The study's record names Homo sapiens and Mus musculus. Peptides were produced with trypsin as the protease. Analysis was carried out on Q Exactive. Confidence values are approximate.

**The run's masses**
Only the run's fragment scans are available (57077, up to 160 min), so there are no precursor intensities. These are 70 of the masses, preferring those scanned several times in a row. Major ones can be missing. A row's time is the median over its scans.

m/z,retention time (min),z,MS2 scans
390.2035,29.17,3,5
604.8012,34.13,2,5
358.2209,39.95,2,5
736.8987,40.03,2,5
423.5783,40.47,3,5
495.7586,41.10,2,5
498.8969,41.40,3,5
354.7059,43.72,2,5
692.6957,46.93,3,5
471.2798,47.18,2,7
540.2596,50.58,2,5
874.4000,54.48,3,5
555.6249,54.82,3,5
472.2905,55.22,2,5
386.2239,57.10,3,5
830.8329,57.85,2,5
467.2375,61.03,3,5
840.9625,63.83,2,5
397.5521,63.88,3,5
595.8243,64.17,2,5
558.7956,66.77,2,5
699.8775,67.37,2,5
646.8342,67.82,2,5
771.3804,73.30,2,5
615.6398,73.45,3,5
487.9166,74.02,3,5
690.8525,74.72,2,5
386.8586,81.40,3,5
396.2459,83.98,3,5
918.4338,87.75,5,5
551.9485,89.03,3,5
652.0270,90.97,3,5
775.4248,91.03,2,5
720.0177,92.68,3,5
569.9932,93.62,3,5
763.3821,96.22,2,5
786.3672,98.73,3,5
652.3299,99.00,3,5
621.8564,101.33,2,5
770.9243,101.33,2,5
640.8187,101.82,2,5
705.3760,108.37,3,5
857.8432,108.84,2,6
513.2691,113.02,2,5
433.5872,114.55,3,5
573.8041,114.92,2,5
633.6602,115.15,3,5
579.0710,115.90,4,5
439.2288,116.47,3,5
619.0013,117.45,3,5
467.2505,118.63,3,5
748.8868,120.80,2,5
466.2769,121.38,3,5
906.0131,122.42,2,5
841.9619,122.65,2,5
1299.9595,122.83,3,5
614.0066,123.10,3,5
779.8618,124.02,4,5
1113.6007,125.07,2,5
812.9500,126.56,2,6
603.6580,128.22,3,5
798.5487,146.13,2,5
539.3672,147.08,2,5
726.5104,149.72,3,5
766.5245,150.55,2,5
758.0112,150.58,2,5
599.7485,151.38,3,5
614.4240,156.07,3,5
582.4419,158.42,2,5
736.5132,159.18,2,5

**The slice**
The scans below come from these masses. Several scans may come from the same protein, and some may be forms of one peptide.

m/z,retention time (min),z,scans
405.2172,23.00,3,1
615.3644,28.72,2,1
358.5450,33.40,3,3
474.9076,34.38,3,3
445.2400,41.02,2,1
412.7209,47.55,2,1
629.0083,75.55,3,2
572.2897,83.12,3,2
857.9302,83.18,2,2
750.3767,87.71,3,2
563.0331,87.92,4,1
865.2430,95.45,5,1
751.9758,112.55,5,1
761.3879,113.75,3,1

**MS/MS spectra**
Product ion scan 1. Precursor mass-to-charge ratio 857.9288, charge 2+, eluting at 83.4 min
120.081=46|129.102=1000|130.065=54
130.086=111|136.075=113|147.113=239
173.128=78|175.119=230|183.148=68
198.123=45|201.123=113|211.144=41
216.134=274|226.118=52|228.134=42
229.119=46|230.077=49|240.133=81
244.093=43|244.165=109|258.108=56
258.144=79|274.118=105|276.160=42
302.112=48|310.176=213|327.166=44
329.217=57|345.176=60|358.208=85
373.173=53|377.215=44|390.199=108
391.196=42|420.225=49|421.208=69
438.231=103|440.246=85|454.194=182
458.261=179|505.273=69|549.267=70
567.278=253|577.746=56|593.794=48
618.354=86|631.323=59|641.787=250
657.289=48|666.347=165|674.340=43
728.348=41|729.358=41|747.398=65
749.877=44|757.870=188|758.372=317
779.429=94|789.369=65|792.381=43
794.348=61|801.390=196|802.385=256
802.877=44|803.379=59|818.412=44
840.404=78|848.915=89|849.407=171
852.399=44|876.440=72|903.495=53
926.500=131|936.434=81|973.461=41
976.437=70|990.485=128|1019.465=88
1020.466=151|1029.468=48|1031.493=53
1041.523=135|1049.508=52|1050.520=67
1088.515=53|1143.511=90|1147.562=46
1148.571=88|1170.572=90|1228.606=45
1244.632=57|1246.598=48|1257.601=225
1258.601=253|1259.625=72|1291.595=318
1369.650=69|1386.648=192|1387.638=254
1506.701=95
Assigned peaks: 129.102 (y1-H2O+), 758.372 (y12++ M+1), 1258.601 (y10+ M+1), 567.278 (y4+), 147.113 (y1+), 1257.601 (y10+), 310.176 (y2+), 801.390 (y13++), 1386.648 (y11+), 757.870 (y12++), 458.261 (b4+), 849.407 (prec-NH3++), 666.347 (y5+), 1041.523 (y8+), 926.500 (y7+), 201.123 (b2+), 136.075 (imm(Y)), 130.086 (y1-NH3+), 438.231 (y3+), 779.429 (y6+), 1170.572 (y9+), 848.915 (prec-H2O++), 1148.571 (b10+), 440.246 (b4-H2O+), 936.434 (b8+), 173.128 (a2+), 1259.625 (b11-H2O+), 549.267 (y4-H2O+), 421.208 (y3-NH3+), 1050.520 (b9+ M+1), 789.369 (b7+), 345.176 (internal-SKE), 329.217 (b3+), 1031.493 (b9-H2O+), 1049.508 (b9+), 420.225 (y3-H2O+), 120.081 (imm(F)), 327.166 (internal-SKE-H2O), 792.381 (y13-H2O++), 674.340 (b6+)
Interpretation: ISKESEDFIVEQYK
Certainty: 99%
Protein: DNA replication licensing factor MCM6 (MCM6, Q14566)

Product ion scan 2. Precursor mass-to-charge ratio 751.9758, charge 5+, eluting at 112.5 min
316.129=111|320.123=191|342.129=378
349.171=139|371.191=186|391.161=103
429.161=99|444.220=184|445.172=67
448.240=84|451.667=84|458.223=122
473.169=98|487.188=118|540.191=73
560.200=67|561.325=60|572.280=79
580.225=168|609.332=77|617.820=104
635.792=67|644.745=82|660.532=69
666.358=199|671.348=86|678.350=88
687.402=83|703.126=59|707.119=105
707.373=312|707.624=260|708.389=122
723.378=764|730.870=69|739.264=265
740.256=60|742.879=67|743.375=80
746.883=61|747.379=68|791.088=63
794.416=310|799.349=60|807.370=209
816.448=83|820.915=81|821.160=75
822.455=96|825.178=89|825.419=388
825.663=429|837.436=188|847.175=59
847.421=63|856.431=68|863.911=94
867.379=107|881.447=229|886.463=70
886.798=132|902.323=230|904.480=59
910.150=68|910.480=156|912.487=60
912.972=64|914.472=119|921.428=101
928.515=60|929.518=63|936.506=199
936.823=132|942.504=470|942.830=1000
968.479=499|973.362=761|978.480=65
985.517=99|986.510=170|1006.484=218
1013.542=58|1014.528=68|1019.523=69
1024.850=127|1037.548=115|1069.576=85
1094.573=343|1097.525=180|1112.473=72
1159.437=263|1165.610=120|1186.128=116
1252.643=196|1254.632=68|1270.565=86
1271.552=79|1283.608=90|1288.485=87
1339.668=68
Assigned peaks: 942.830 (y26+++ M+1), 942.504 (y26+++), 371.191 (b3+), 444.220 (y4+), 910.480 (y25+++ M+1), 886.798 (y24+++ M+1), 458.223 (b4+), 914.472 (y8+), 1186.128 (y21++), 678.350 (y12++), 671.348 (y6+), 572.280 (y5+), 886.463 (y24+++), 747.379 (y13++ M+1), 910.150 (y25+++), 791.088 (y21+++), 847.421 (y15-NH3++), 746.883 (y13++), 799.349 (b7+), 912.487 (y16++), 1013.542 (y9+)
Interpretation: LQESPEDMPAGQTPHTVILFAHNDLVDKVQPGDR via the M+1 peak
Certainty: 65%
Could also be: LQESPEDMPAGQTPHTVILFAHN[Deamidated]DLVDKVQPGDR [20%]
Protein: DNA replication licensing factor MCM4 (MCM4, P33991)

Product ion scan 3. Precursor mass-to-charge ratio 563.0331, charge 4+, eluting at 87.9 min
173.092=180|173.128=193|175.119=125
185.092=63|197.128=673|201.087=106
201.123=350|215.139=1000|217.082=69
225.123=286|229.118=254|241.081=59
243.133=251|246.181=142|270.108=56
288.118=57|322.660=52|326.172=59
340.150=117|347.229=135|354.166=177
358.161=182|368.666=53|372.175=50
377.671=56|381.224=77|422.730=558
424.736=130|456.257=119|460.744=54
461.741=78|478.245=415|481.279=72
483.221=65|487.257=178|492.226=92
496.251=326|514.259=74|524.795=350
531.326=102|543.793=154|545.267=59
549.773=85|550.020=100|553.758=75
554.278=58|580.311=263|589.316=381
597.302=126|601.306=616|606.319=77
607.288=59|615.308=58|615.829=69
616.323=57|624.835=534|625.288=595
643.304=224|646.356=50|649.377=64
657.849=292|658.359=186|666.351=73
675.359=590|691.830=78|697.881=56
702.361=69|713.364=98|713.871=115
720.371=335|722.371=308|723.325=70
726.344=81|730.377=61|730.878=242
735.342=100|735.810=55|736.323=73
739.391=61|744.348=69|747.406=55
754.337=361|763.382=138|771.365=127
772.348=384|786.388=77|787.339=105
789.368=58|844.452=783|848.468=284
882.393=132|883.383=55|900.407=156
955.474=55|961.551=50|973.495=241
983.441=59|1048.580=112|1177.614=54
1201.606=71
Assigned peaks: 215.139 (a2+), 625.288 (b5-H2O+), 675.359 (y12++), 624.835 (y11++), 772.348 (b6+), 589.316 (y10++), 754.337 (b6-H2O+), 201.123 (internal-SI), 524.795 (y9++), 720.371 (y6+), 496.251 (b4-H2O+), 225.123 (b2-H2O+), 848.468 (y7+), 580.311 (y10-H2O++), 243.133 (b2+), 730.878 (y13-NH3++), 643.304 (b5+), 173.128 (internal-SI-CO), 173.092 (internal-TA), 900.407 (b7+), 246.181 (y2+), 347.229 (y3+), 882.393 (b7-H2O+), 424.736 (y7++), 1048.580 (y9+), 201.087 (internal-AE), 492.226 (b8-H2O++), 381.224 (b3-H2O+), 514.259 (b4+), 666.351 (y12-H2O++), 481.279 (y8++), 217.082 (internal-ES), 615.829 (y11-H2O++), 702.361 (y6-H2O+), 744.348 (a6+), 739.391 (y13++), 730.377 (y13-H2O++), 983.441 (b8-H2O+), 615.308 (a5+), 288.118 (internal-AES), 616.323 (y11-NH3++), 377.671 (b6-H2O++), 270.108 (internal-AES-H2O), 883.383 (b7-NH3+), 961.551 (y8+)
Interpretation: ELRDEEQTAESIKNQMTVK
Certainty: 99%
Protein: DNA replication licensing factor MCM6 (MCM6, Q14566)

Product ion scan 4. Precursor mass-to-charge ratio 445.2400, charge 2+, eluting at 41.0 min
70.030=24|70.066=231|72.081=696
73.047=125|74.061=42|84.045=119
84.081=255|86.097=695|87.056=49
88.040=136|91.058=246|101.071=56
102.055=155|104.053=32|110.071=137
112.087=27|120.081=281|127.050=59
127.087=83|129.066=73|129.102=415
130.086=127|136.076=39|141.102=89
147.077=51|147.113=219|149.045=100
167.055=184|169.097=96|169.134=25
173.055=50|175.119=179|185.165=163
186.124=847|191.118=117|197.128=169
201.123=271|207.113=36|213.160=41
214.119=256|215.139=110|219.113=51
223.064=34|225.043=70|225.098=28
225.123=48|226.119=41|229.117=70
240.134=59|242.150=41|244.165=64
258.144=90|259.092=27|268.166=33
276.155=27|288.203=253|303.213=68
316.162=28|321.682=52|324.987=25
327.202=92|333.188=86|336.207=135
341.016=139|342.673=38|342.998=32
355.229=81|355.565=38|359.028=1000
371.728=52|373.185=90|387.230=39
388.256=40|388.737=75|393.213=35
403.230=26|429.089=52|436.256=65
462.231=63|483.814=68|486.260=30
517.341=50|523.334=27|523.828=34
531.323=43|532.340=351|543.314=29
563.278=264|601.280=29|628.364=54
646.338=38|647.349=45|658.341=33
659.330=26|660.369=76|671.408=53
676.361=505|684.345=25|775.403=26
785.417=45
Assigned peaks: 186.124 (a2+), 72.081 (imm(V)), 86.097 (imm(L/I)), 676.361 (y6+), 563.278 (y5+), 214.119 (b2+), 175.119 (y1+), 102.055 (imm(E)), 84.045 (imm(E-H2O)), 327.202 (b3+), 333.188 (y3+), 462.231 (y4+), 87.056 (a1+), 74.061 (imm(T)), 316.162 (y3-NH3+), 112.087 (imm(R-NH3)), 659.330 (y6-NH3+)
Interpretation: NVLTESAR
Certainty: 99%
Protein: Glutamine amidotransferase-like class 1 domain-containing protein 3, mitochondrial (GATD3, P0DPI2)

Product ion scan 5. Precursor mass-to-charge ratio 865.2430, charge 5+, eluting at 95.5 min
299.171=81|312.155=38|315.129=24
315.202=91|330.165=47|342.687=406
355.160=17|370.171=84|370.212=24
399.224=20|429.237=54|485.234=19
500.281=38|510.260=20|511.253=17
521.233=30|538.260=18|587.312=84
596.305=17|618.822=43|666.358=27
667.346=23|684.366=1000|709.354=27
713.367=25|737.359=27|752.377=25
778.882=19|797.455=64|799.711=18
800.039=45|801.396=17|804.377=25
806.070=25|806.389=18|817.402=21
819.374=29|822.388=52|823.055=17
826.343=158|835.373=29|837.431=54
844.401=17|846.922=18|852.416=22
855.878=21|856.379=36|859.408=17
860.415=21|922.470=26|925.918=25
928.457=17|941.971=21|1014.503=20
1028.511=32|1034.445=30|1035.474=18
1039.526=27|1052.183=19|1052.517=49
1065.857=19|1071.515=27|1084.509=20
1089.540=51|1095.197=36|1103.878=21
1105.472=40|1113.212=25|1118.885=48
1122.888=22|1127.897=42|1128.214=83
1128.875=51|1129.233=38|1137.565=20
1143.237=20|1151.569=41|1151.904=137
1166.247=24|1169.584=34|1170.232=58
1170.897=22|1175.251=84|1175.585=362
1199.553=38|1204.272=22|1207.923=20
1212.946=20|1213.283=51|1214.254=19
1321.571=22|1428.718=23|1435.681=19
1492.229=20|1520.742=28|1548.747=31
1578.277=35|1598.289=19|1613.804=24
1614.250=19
Assigned peaks: -
Interpretation: unassigned

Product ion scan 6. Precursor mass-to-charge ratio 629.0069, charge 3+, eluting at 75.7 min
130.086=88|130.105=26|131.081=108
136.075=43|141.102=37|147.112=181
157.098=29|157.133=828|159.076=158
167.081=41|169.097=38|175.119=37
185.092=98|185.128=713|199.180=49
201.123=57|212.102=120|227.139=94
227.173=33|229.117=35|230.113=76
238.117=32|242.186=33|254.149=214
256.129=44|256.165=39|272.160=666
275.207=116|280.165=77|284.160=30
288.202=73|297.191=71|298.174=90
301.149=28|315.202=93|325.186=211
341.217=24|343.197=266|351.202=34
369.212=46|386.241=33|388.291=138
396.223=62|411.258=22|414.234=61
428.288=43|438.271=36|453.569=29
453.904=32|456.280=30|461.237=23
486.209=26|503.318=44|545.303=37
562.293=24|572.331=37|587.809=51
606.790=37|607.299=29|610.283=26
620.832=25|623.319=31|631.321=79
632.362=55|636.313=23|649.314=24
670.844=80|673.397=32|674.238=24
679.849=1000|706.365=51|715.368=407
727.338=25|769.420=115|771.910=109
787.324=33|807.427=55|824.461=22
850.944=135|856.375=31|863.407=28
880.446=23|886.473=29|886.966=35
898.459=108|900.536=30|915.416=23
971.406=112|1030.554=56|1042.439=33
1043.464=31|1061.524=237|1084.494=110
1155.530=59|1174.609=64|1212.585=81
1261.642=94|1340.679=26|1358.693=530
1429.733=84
Assigned peaks: 679.849 (y11++), 157.133 (a2+), 185.128 (b2+), 272.160 (b3+), 1358.693 (y11+), 715.368 (y12++), 343.197 (b4+), 1061.524 (y8+), 254.149 (b3-H2O+), 325.186 (b4-H2O+), 147.112 (y1+), 159.076 (internal-AS), 388.291 (y3+), 850.944 (y15++), 212.102 (internal-ASA-H2O), 275.207 (y2+), 769.420 (y6+), 771.910 (y13++), 131.081 (internal-AS-CO), 898.459 (y7+), 185.092 (internal-PS), 1261.642 (y10+), 315.202 (a4+), 298.174 (internal-PSI), 130.086 (y1-NH3+), 1429.733 (y12+), 670.844 (y11-H2O++), 631.321 (y10++), 280.165 (internal-PSI-H2O), 230.113 (internal-ASA), 1174.609 (y9+), 201.123 (internal-SI), 807.427 (y14++), 632.362 (y5+), 706.365 (y12-H2O++), 587.809 (y9++), 369.212 (internal-LAPS), 503.318 (y4+), 256.129 (internal-APS), 136.075 (imm(Y)), 428.288 (a5+), 167.081 (internal-PS-H2O), 256.165 (internal-ALA), 169.097 (internal-AP), 141.102 (internal-AP-CO), 438.271 (b5-H2O+), 229.117 (internal-DI), 242.186 (internal-IK), 238.117 (internal-APS-H2O), 456.280 (b5+), 157.098 (internal-PS-CO), 1340.679 (y11-H2O+), 727.338 (internal-PSIYEH), 880.446 (y7-H2O+), 461.237 (internal-PSIY)
Interpretation: LASALAPSIYEHEDIKK
Certainty: 99%
Protein: DNA replication licensing factor MCM4 (MCM4, P33991)

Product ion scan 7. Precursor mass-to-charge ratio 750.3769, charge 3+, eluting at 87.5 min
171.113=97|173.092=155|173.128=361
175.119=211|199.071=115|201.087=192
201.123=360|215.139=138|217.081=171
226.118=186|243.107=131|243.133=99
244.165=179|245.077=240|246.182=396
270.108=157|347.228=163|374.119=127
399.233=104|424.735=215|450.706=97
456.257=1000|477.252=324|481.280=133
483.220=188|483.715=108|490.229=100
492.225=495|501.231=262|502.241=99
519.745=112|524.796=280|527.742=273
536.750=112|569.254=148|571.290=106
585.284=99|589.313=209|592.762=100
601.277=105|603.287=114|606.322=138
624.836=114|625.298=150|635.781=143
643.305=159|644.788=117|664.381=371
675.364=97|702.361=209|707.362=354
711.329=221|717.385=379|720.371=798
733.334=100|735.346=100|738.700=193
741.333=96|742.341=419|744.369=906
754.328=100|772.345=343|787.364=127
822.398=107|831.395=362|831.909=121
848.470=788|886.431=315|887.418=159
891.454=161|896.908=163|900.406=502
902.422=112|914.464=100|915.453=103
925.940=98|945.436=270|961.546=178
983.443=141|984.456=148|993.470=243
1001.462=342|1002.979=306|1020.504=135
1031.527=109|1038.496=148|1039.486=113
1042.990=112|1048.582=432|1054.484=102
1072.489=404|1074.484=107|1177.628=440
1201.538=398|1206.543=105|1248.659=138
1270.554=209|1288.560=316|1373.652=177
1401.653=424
Same neutral mass as scan 3, at another charge and at about the same time. Recurring here: scan 3's y7++, y8+, y8++, y9+, y9++, y10++, y11++ and y12++.
Assigned peaks: 744.369 (prec-H2O+++), 720.371 (y6+), 848.470 (y7+), 900.406 (b7+), 492.225 (b8-H2O++), 1177.628 (y10+), 1048.582 (y9+), 1401.653 (b12+), 1072.489 (b9+), 1201.538 (b10+), 246.182 (y2+), 173.128 (internal-SI-CO), 201.123 (internal-SI), 707.362 (y18+++), 772.345 (b6+), 1001.462 (b8+), 1288.560 (b11+), 886.431 (b15++), 524.796 (y9++), 527.742 (b9-H2O++), 501.231 (b8++), 993.470 (b17-H2O++), 245.077 (internal-DE), 424.735 (y7++), 1270.554 (b11-H2O+), 702.361 (y6-H2O+), 589.313 (y10++), 201.087 (internal-AE), 961.546 (y8+), 1373.652 (a12+), 217.081 (internal-ES), 347.228 (y3+), 643.305 (b5+), 173.092 (internal-TA), 625.298 (b5-H2O+), 635.781 (b11-H2O++), 983.443 (b8-H2O+), 606.322 (y5+), 215.139 (a2+), 1248.659 (y11+), 481.280 (y8++), 243.107 (internal-NQ), 374.119 (internal-DEE), 644.788 (b11++), 199.071 (internal-ES-H2O), 624.836 (y11++), 536.750 (b9++), 1042.990 (b18-H2O++), 822.398 (b14++), 601.277 (b10++), 399.233 (b3+), 1054.484 (b9-H2O+), 754.328 (b6-H2O+), 592.762 (b10-NH3++), 502.241 (internal-KNQM), 243.133 (b2+), 925.940 (y16++), 450.706 (b7++), 675.364 (y12++)
Interpretation: ELRDEEQTAESIKNQMTVK
Certainty: 99%
Protein: DNA replication licensing factor MCM6 (MCM6, Q14566)

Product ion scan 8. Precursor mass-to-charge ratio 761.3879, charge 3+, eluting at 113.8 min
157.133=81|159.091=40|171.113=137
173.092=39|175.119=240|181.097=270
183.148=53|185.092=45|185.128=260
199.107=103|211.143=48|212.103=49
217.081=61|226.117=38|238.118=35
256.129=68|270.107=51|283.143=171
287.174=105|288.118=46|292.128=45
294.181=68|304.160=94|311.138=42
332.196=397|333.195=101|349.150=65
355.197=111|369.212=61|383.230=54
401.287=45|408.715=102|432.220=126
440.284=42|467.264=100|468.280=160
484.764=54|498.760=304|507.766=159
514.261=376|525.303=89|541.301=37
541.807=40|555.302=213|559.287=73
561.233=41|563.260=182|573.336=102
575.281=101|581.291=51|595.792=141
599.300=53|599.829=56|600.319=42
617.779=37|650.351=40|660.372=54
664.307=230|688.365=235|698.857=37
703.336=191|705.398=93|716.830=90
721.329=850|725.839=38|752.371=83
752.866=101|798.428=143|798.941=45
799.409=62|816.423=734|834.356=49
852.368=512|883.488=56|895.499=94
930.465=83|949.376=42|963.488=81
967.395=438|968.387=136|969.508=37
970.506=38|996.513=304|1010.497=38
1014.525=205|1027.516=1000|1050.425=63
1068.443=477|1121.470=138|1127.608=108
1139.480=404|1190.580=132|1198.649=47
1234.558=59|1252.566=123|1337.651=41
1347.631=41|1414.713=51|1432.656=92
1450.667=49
Assigned peaks: -
Interpretation: unassigned

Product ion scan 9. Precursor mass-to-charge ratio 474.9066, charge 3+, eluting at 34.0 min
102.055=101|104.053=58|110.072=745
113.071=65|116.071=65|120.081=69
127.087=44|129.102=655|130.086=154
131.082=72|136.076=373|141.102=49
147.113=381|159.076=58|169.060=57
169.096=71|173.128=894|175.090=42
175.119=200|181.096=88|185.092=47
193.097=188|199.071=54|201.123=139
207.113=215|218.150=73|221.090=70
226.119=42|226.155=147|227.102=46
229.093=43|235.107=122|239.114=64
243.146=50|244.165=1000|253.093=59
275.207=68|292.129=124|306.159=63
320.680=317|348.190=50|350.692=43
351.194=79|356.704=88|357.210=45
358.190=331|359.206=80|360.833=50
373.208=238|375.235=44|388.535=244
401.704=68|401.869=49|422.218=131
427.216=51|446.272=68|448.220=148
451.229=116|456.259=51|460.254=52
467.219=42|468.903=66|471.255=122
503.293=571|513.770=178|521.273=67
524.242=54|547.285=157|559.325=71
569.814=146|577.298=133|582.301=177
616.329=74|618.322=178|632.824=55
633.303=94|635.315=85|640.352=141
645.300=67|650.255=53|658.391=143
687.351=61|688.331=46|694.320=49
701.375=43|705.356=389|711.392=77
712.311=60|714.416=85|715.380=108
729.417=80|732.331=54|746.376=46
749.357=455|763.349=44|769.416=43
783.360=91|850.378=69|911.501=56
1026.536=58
Assigned peaks: 110.072 (imm(H)), 503.293 (y5+), 320.680 (y6++), 388.535 (y11+++), 175.119 (y1+), 513.770 (y10++), 582.301 (y11++), 640.352 (y6+), 422.218 (y12+++), 451.229 (y13+++), 783.360 (b8+), 711.392 (y7+), 131.082 (a2+), 446.272 (y4+), 468.903 (prec-H2O+++), 1026.536 (y10+), 159.076 (b2+), 911.501 (y9+), 632.824 (y12++), 456.259 (y9++), 243.146 (y5-H2O++), 694.320 (b7-H2O+), 375.235 (y3+)
Interpretation: ASTHDSLAHGASLR
Certainty: 99%
Protein: Spermatogenesis-associated protein 2 (SPATA2, Q9UM82)

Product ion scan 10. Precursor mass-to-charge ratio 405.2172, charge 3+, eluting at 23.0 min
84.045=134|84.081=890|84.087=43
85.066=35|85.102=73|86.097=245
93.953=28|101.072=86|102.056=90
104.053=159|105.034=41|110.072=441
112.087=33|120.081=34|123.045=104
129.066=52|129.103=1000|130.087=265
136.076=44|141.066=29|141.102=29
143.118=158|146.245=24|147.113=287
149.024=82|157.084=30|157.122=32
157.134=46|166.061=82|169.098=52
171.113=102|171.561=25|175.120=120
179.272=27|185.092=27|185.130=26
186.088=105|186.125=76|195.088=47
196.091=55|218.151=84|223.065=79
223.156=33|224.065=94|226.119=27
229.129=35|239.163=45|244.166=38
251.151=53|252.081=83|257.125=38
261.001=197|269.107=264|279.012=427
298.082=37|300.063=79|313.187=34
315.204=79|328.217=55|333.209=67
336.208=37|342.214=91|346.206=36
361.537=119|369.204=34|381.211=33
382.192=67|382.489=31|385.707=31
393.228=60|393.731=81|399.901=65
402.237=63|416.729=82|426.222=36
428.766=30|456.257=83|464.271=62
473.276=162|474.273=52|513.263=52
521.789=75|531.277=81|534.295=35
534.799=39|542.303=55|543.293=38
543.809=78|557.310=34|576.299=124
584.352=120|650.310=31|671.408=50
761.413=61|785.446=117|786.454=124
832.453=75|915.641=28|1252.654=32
Assigned peaks: 129.103 (y1-H2O+), 84.081 (imm(K-NH3)), 110.072 (imm(H)), 147.113 (y1+), 130.087 (y1-NH3+), 269.107 (b2+), 86.097 (imm(L/I)), 473.276 (y9++), 104.053 (imm(M)), 84.045 (imm(E-H2O)), 576.299 (y5+), 361.537 (y10+++), 102.056 (imm(E)), 101.072 (imm(Q)), 218.151 (y2+), 416.729 (y8++), 832.453 (y8+), 382.192 (b3+), 464.271 (y9-H2O++), 761.413 (y7+), 346.206 (y3+), 381.211 (y7++)
Interpretation: MHLAGKTEQAK
Certainty: 99%
Protein: 28 kDa heat- and acid-stable phosphoprotein (PDAP1, Q13442)
Another precursor seems to contribute: ARVEKVESPAK/3 at m/z 405.23, with 315.204 (y3+), 402.237 (y4+), 456.257 (b4+), 531.277 (y5+), 584.352 (b5+)

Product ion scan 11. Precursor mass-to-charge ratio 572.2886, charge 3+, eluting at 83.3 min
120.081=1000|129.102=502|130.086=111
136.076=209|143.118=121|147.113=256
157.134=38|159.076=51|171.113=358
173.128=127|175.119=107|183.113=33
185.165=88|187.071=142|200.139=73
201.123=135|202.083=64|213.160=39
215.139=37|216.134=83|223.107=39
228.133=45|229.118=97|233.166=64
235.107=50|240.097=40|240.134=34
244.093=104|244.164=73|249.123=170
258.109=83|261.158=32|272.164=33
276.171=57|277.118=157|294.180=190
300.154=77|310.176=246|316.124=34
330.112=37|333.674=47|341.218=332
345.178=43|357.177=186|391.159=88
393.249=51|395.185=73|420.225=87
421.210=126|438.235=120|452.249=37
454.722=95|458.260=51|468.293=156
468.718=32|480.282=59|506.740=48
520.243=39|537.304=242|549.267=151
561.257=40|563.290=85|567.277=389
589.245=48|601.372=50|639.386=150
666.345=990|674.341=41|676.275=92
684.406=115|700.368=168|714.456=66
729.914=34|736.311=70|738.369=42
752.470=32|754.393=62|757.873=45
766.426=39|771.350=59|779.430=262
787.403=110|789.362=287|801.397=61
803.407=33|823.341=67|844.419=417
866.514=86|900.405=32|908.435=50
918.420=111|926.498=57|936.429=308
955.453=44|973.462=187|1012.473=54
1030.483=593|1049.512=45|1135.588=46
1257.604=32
The same neutral mass as scan 1, in a different charge state and at about the same time. Recurring here: that scan's y2+, y3+, y4+, y5+, y6+, y7+, y10+ and y12++.
Assigned peaks: 120.081 (imm(F)), 666.345 (y5+), 129.102 (y1-H2O+), 567.277 (y4+), 936.429 (b8+), 789.362 (b7+), 779.430 (y6+), 147.113 (y1+), 310.176 (y2+), 136.076 (imm(Y)), 357.177 (internal-VEQ), 549.267 (y4-H2O+), 201.123 (b2+), 173.128 (a2+), 421.210 (y3-NH3+), 438.235 (y3+), 918.420 (b8-H2O+), 130.086 (y1-NH3+), 229.118 (internal-VE), 185.165 (internal-IV-CO), 420.225 (y3-H2O+), 258.109 (internal-EQ), 216.134 (internal-SK), 395.185 (b7++), 233.166 (internal-FI-CO), 771.350 (b7-H2O+), 926.498 (y7+), 458.260 (b4+), 908.435 (a8+), 333.674 (y5++), 757.873 (y12++), 1049.512 (b9+), 345.178 (internal-SKE), 674.341 (b6+), 240.097 (internal-EQ-H2O), 213.160 (internal-IV), 520.243 (internal-VEQY), 183.113 (b2-H2O+), 468.718 (b8++), 261.158 (internal-FI), 1257.604 (y10+)
Interpretation: ISKESEDFIVEQYK
Certainty: 99%
Protein: DNA replication licensing factor MCM6 (MCM6, Q14566)

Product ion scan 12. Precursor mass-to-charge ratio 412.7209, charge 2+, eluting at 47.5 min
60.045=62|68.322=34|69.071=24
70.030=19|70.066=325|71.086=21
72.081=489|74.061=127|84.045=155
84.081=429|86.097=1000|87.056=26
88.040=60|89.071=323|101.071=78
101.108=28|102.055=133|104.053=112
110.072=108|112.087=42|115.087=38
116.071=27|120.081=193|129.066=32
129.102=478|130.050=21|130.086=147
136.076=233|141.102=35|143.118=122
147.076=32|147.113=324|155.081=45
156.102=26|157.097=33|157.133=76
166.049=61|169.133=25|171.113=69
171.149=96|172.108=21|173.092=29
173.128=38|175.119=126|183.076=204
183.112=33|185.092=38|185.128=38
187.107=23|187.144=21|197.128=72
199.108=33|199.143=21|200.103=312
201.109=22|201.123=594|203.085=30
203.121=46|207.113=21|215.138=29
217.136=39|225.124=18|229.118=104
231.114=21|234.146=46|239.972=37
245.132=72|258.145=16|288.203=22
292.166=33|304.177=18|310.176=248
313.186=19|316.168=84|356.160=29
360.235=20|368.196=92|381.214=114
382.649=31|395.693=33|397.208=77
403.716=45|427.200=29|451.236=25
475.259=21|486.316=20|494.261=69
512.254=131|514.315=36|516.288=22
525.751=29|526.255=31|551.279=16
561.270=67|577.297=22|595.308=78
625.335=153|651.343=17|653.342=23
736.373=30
Assigned peaks: 86.097 (imm(L/I)), 129.102 (y1-H2O+), 84.081 (imm(K-NH3)), 147.113 (y1+), 200.103 (b2+), 310.176 (y2+), 136.076 (imm(Y)), 183.076 (b2-NH3+), 84.045 (imm(Q-NH3)), 625.335 (y5+), 130.086 (y1-NH3+), 512.254 (y4+), 381.214 (y3+), 104.053 (imm(M)), 316.168 (internal-IMA), 101.071 (imm(Q)), 403.716 (prec-H2O++), 292.166 (y2-H2O+), 736.373 (y6-NH3+), 427.200 (b4-NH3+), 101.108 (imm(K)), 172.108 (a2+), 313.186 (b3+)
Interpretation: AQIMAYK
Certainty: 70%
Protein: SWI/SNF-related matrix-associated actin-dependent regulator of chromatin subfamily A member 4 (SMARCA4, P51532), if the peptide is right

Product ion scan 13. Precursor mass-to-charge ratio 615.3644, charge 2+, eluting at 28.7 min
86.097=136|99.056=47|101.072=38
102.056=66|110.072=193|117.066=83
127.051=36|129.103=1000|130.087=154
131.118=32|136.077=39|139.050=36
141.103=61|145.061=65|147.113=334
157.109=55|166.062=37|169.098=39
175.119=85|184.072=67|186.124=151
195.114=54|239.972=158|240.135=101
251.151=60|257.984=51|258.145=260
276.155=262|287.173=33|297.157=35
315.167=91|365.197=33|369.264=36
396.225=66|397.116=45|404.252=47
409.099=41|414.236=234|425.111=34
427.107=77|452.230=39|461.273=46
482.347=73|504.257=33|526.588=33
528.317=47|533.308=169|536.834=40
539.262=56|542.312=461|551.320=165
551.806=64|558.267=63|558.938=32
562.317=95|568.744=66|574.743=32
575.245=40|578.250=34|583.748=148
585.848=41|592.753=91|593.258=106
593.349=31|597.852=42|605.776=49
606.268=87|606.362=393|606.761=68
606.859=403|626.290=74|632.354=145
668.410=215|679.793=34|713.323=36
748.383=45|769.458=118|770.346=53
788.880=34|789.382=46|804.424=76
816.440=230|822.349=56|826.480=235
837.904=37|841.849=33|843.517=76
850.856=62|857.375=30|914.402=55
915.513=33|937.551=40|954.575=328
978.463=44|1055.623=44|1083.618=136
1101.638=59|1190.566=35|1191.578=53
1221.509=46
Assigned peaks: 129.103 (y1-H2O+), 542.312 (b10++), 606.859 (prec-H2O++ M+1), 606.362 (prec-H2O++), 147.113 (y1+), 954.575 (b9+), 276.155 (y2+), 258.145 (y2-H2O+), 826.480 (b8+), 668.410 (b6+), 533.308 (b10-H2O++), 130.087 (y1-NH3+), 186.124 (internal-GK), 86.097 (imm(L/I)), 1083.618 (b10+), 769.458 (b7+), 562.317 (y5+), 315.167 (internal-GKE), 482.347 (b4+), 102.056 (imm(E)), 404.252 (y3+), 461.273 (y4+), 748.383 (y7+), 1055.623 (a10+), 937.551 (b9-NH3+), 369.264 (b3+), 297.157 (internal-GKE-H2O), 287.173 (internal-TGK)
Interpretation: RVLLGETGKEK
Certainty: 99%
Protein: Small ribosomal subunit protein uS17 (RPS11, P62280)

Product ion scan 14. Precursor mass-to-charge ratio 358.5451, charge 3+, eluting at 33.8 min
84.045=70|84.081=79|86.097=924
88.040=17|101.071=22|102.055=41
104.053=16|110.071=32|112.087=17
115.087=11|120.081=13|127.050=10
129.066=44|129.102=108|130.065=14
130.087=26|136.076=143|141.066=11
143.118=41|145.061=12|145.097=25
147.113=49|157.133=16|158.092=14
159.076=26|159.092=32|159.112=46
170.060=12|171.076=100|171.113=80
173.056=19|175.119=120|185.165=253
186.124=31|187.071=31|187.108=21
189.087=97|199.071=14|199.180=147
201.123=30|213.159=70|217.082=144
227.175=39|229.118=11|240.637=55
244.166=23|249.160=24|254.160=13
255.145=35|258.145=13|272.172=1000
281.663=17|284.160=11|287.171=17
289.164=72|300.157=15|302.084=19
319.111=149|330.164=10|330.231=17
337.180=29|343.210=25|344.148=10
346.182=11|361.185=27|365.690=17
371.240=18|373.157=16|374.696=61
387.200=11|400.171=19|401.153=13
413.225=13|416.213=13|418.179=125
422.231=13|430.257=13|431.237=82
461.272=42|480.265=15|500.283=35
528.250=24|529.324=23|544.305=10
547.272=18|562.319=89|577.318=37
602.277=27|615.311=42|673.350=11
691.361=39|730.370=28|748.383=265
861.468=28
Relative to scan 13, this peptide measures about 156.10 Da lighter. Recurring here: that scan's y1+, y4+, y5+ and y7+. Shifted by that mass: that scan's b3+ to 213.159 (b2+ here).
Assigned peaks: 86.097 (imm(L/I)), 748.383 (y7+), 185.165 (a2+), 129.102 (y1-H2O+), 562.319 (y5+), 431.237 (y8++), 84.081 (imm(K-NH3)), 213.159 (b2+), 84.045 (imm(E-H2O)), 374.696 (y7++), 147.113 (y1+), 461.272 (y4+), 102.055 (imm(E)), 691.361 (y6+), 337.180 (y6-H2O++), 730.370 (y7-H2O+), 861.468 (y8+), 130.087 (y1-NH3+), 365.690 (y7-H2O++), 287.171 (internal-TGK), 281.663 (y5++), 300.157 (internal-LGE), 422.231 (y8-H2O++), 258.145 (y2-H2O+), 416.213 (internal-ETGK), 673.350 (y6-H2O+), 346.182 (y6++), 544.305 (y5-H2O+)
Interpretation: VLLGETGKEK
Certainty: 99%
Protein: Small ribosomal subunit protein uS17 (RPS11, P62280)

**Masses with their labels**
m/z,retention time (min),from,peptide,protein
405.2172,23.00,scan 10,MHLAGKTEQAK,PDAP1
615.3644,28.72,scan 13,RVLLGETGKEK,RPS11
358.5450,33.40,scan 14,VLLGETGKEK,RPS11
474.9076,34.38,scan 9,ASTHDSLAHGASLR,SPATA2
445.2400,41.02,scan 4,NVLTESAR,GATD3
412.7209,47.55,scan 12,AQIMAYK (uncertain),"SMARCA4, if the peptide is right"
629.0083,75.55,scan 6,LASALAPSIYEHEDIKK,MCM4
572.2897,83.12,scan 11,ISKESEDFIVEQYK,MCM6
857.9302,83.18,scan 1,ISKESEDFIVEQYK,MCM6
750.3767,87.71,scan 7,ELRDEEQTAESIKNQMTVK,MCM6
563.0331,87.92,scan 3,ELRDEEQTAESIKNQMTVK,MCM6
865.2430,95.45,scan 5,not assigned,-
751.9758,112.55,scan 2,LQESPEDMPAGQTPHTVILFAHNDLVDKVQPGDR via the M+1 peak (modification uncertain),MCM4
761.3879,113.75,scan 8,not assigned,-

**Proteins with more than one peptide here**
- Scans 1, 3, 7 and 11: 2 peptides of DNA replication licensing factor MCM6 (MCM6, Q14566). These scans cover residues 314-332 and 586-599 of its 821 residues.
- Scans 2 and 6: 2 peptides of DNA replication licensing factor MCM4 (MCM4, P33991). These scans cover residues 354-387 and 462-478 of its 863 residues.
- Scans 13 and 14: 2 peptides of Small ribosomal subunit protein uS17 (RPS11, P62280). These scans cover residues 22-32 of its 158 residues.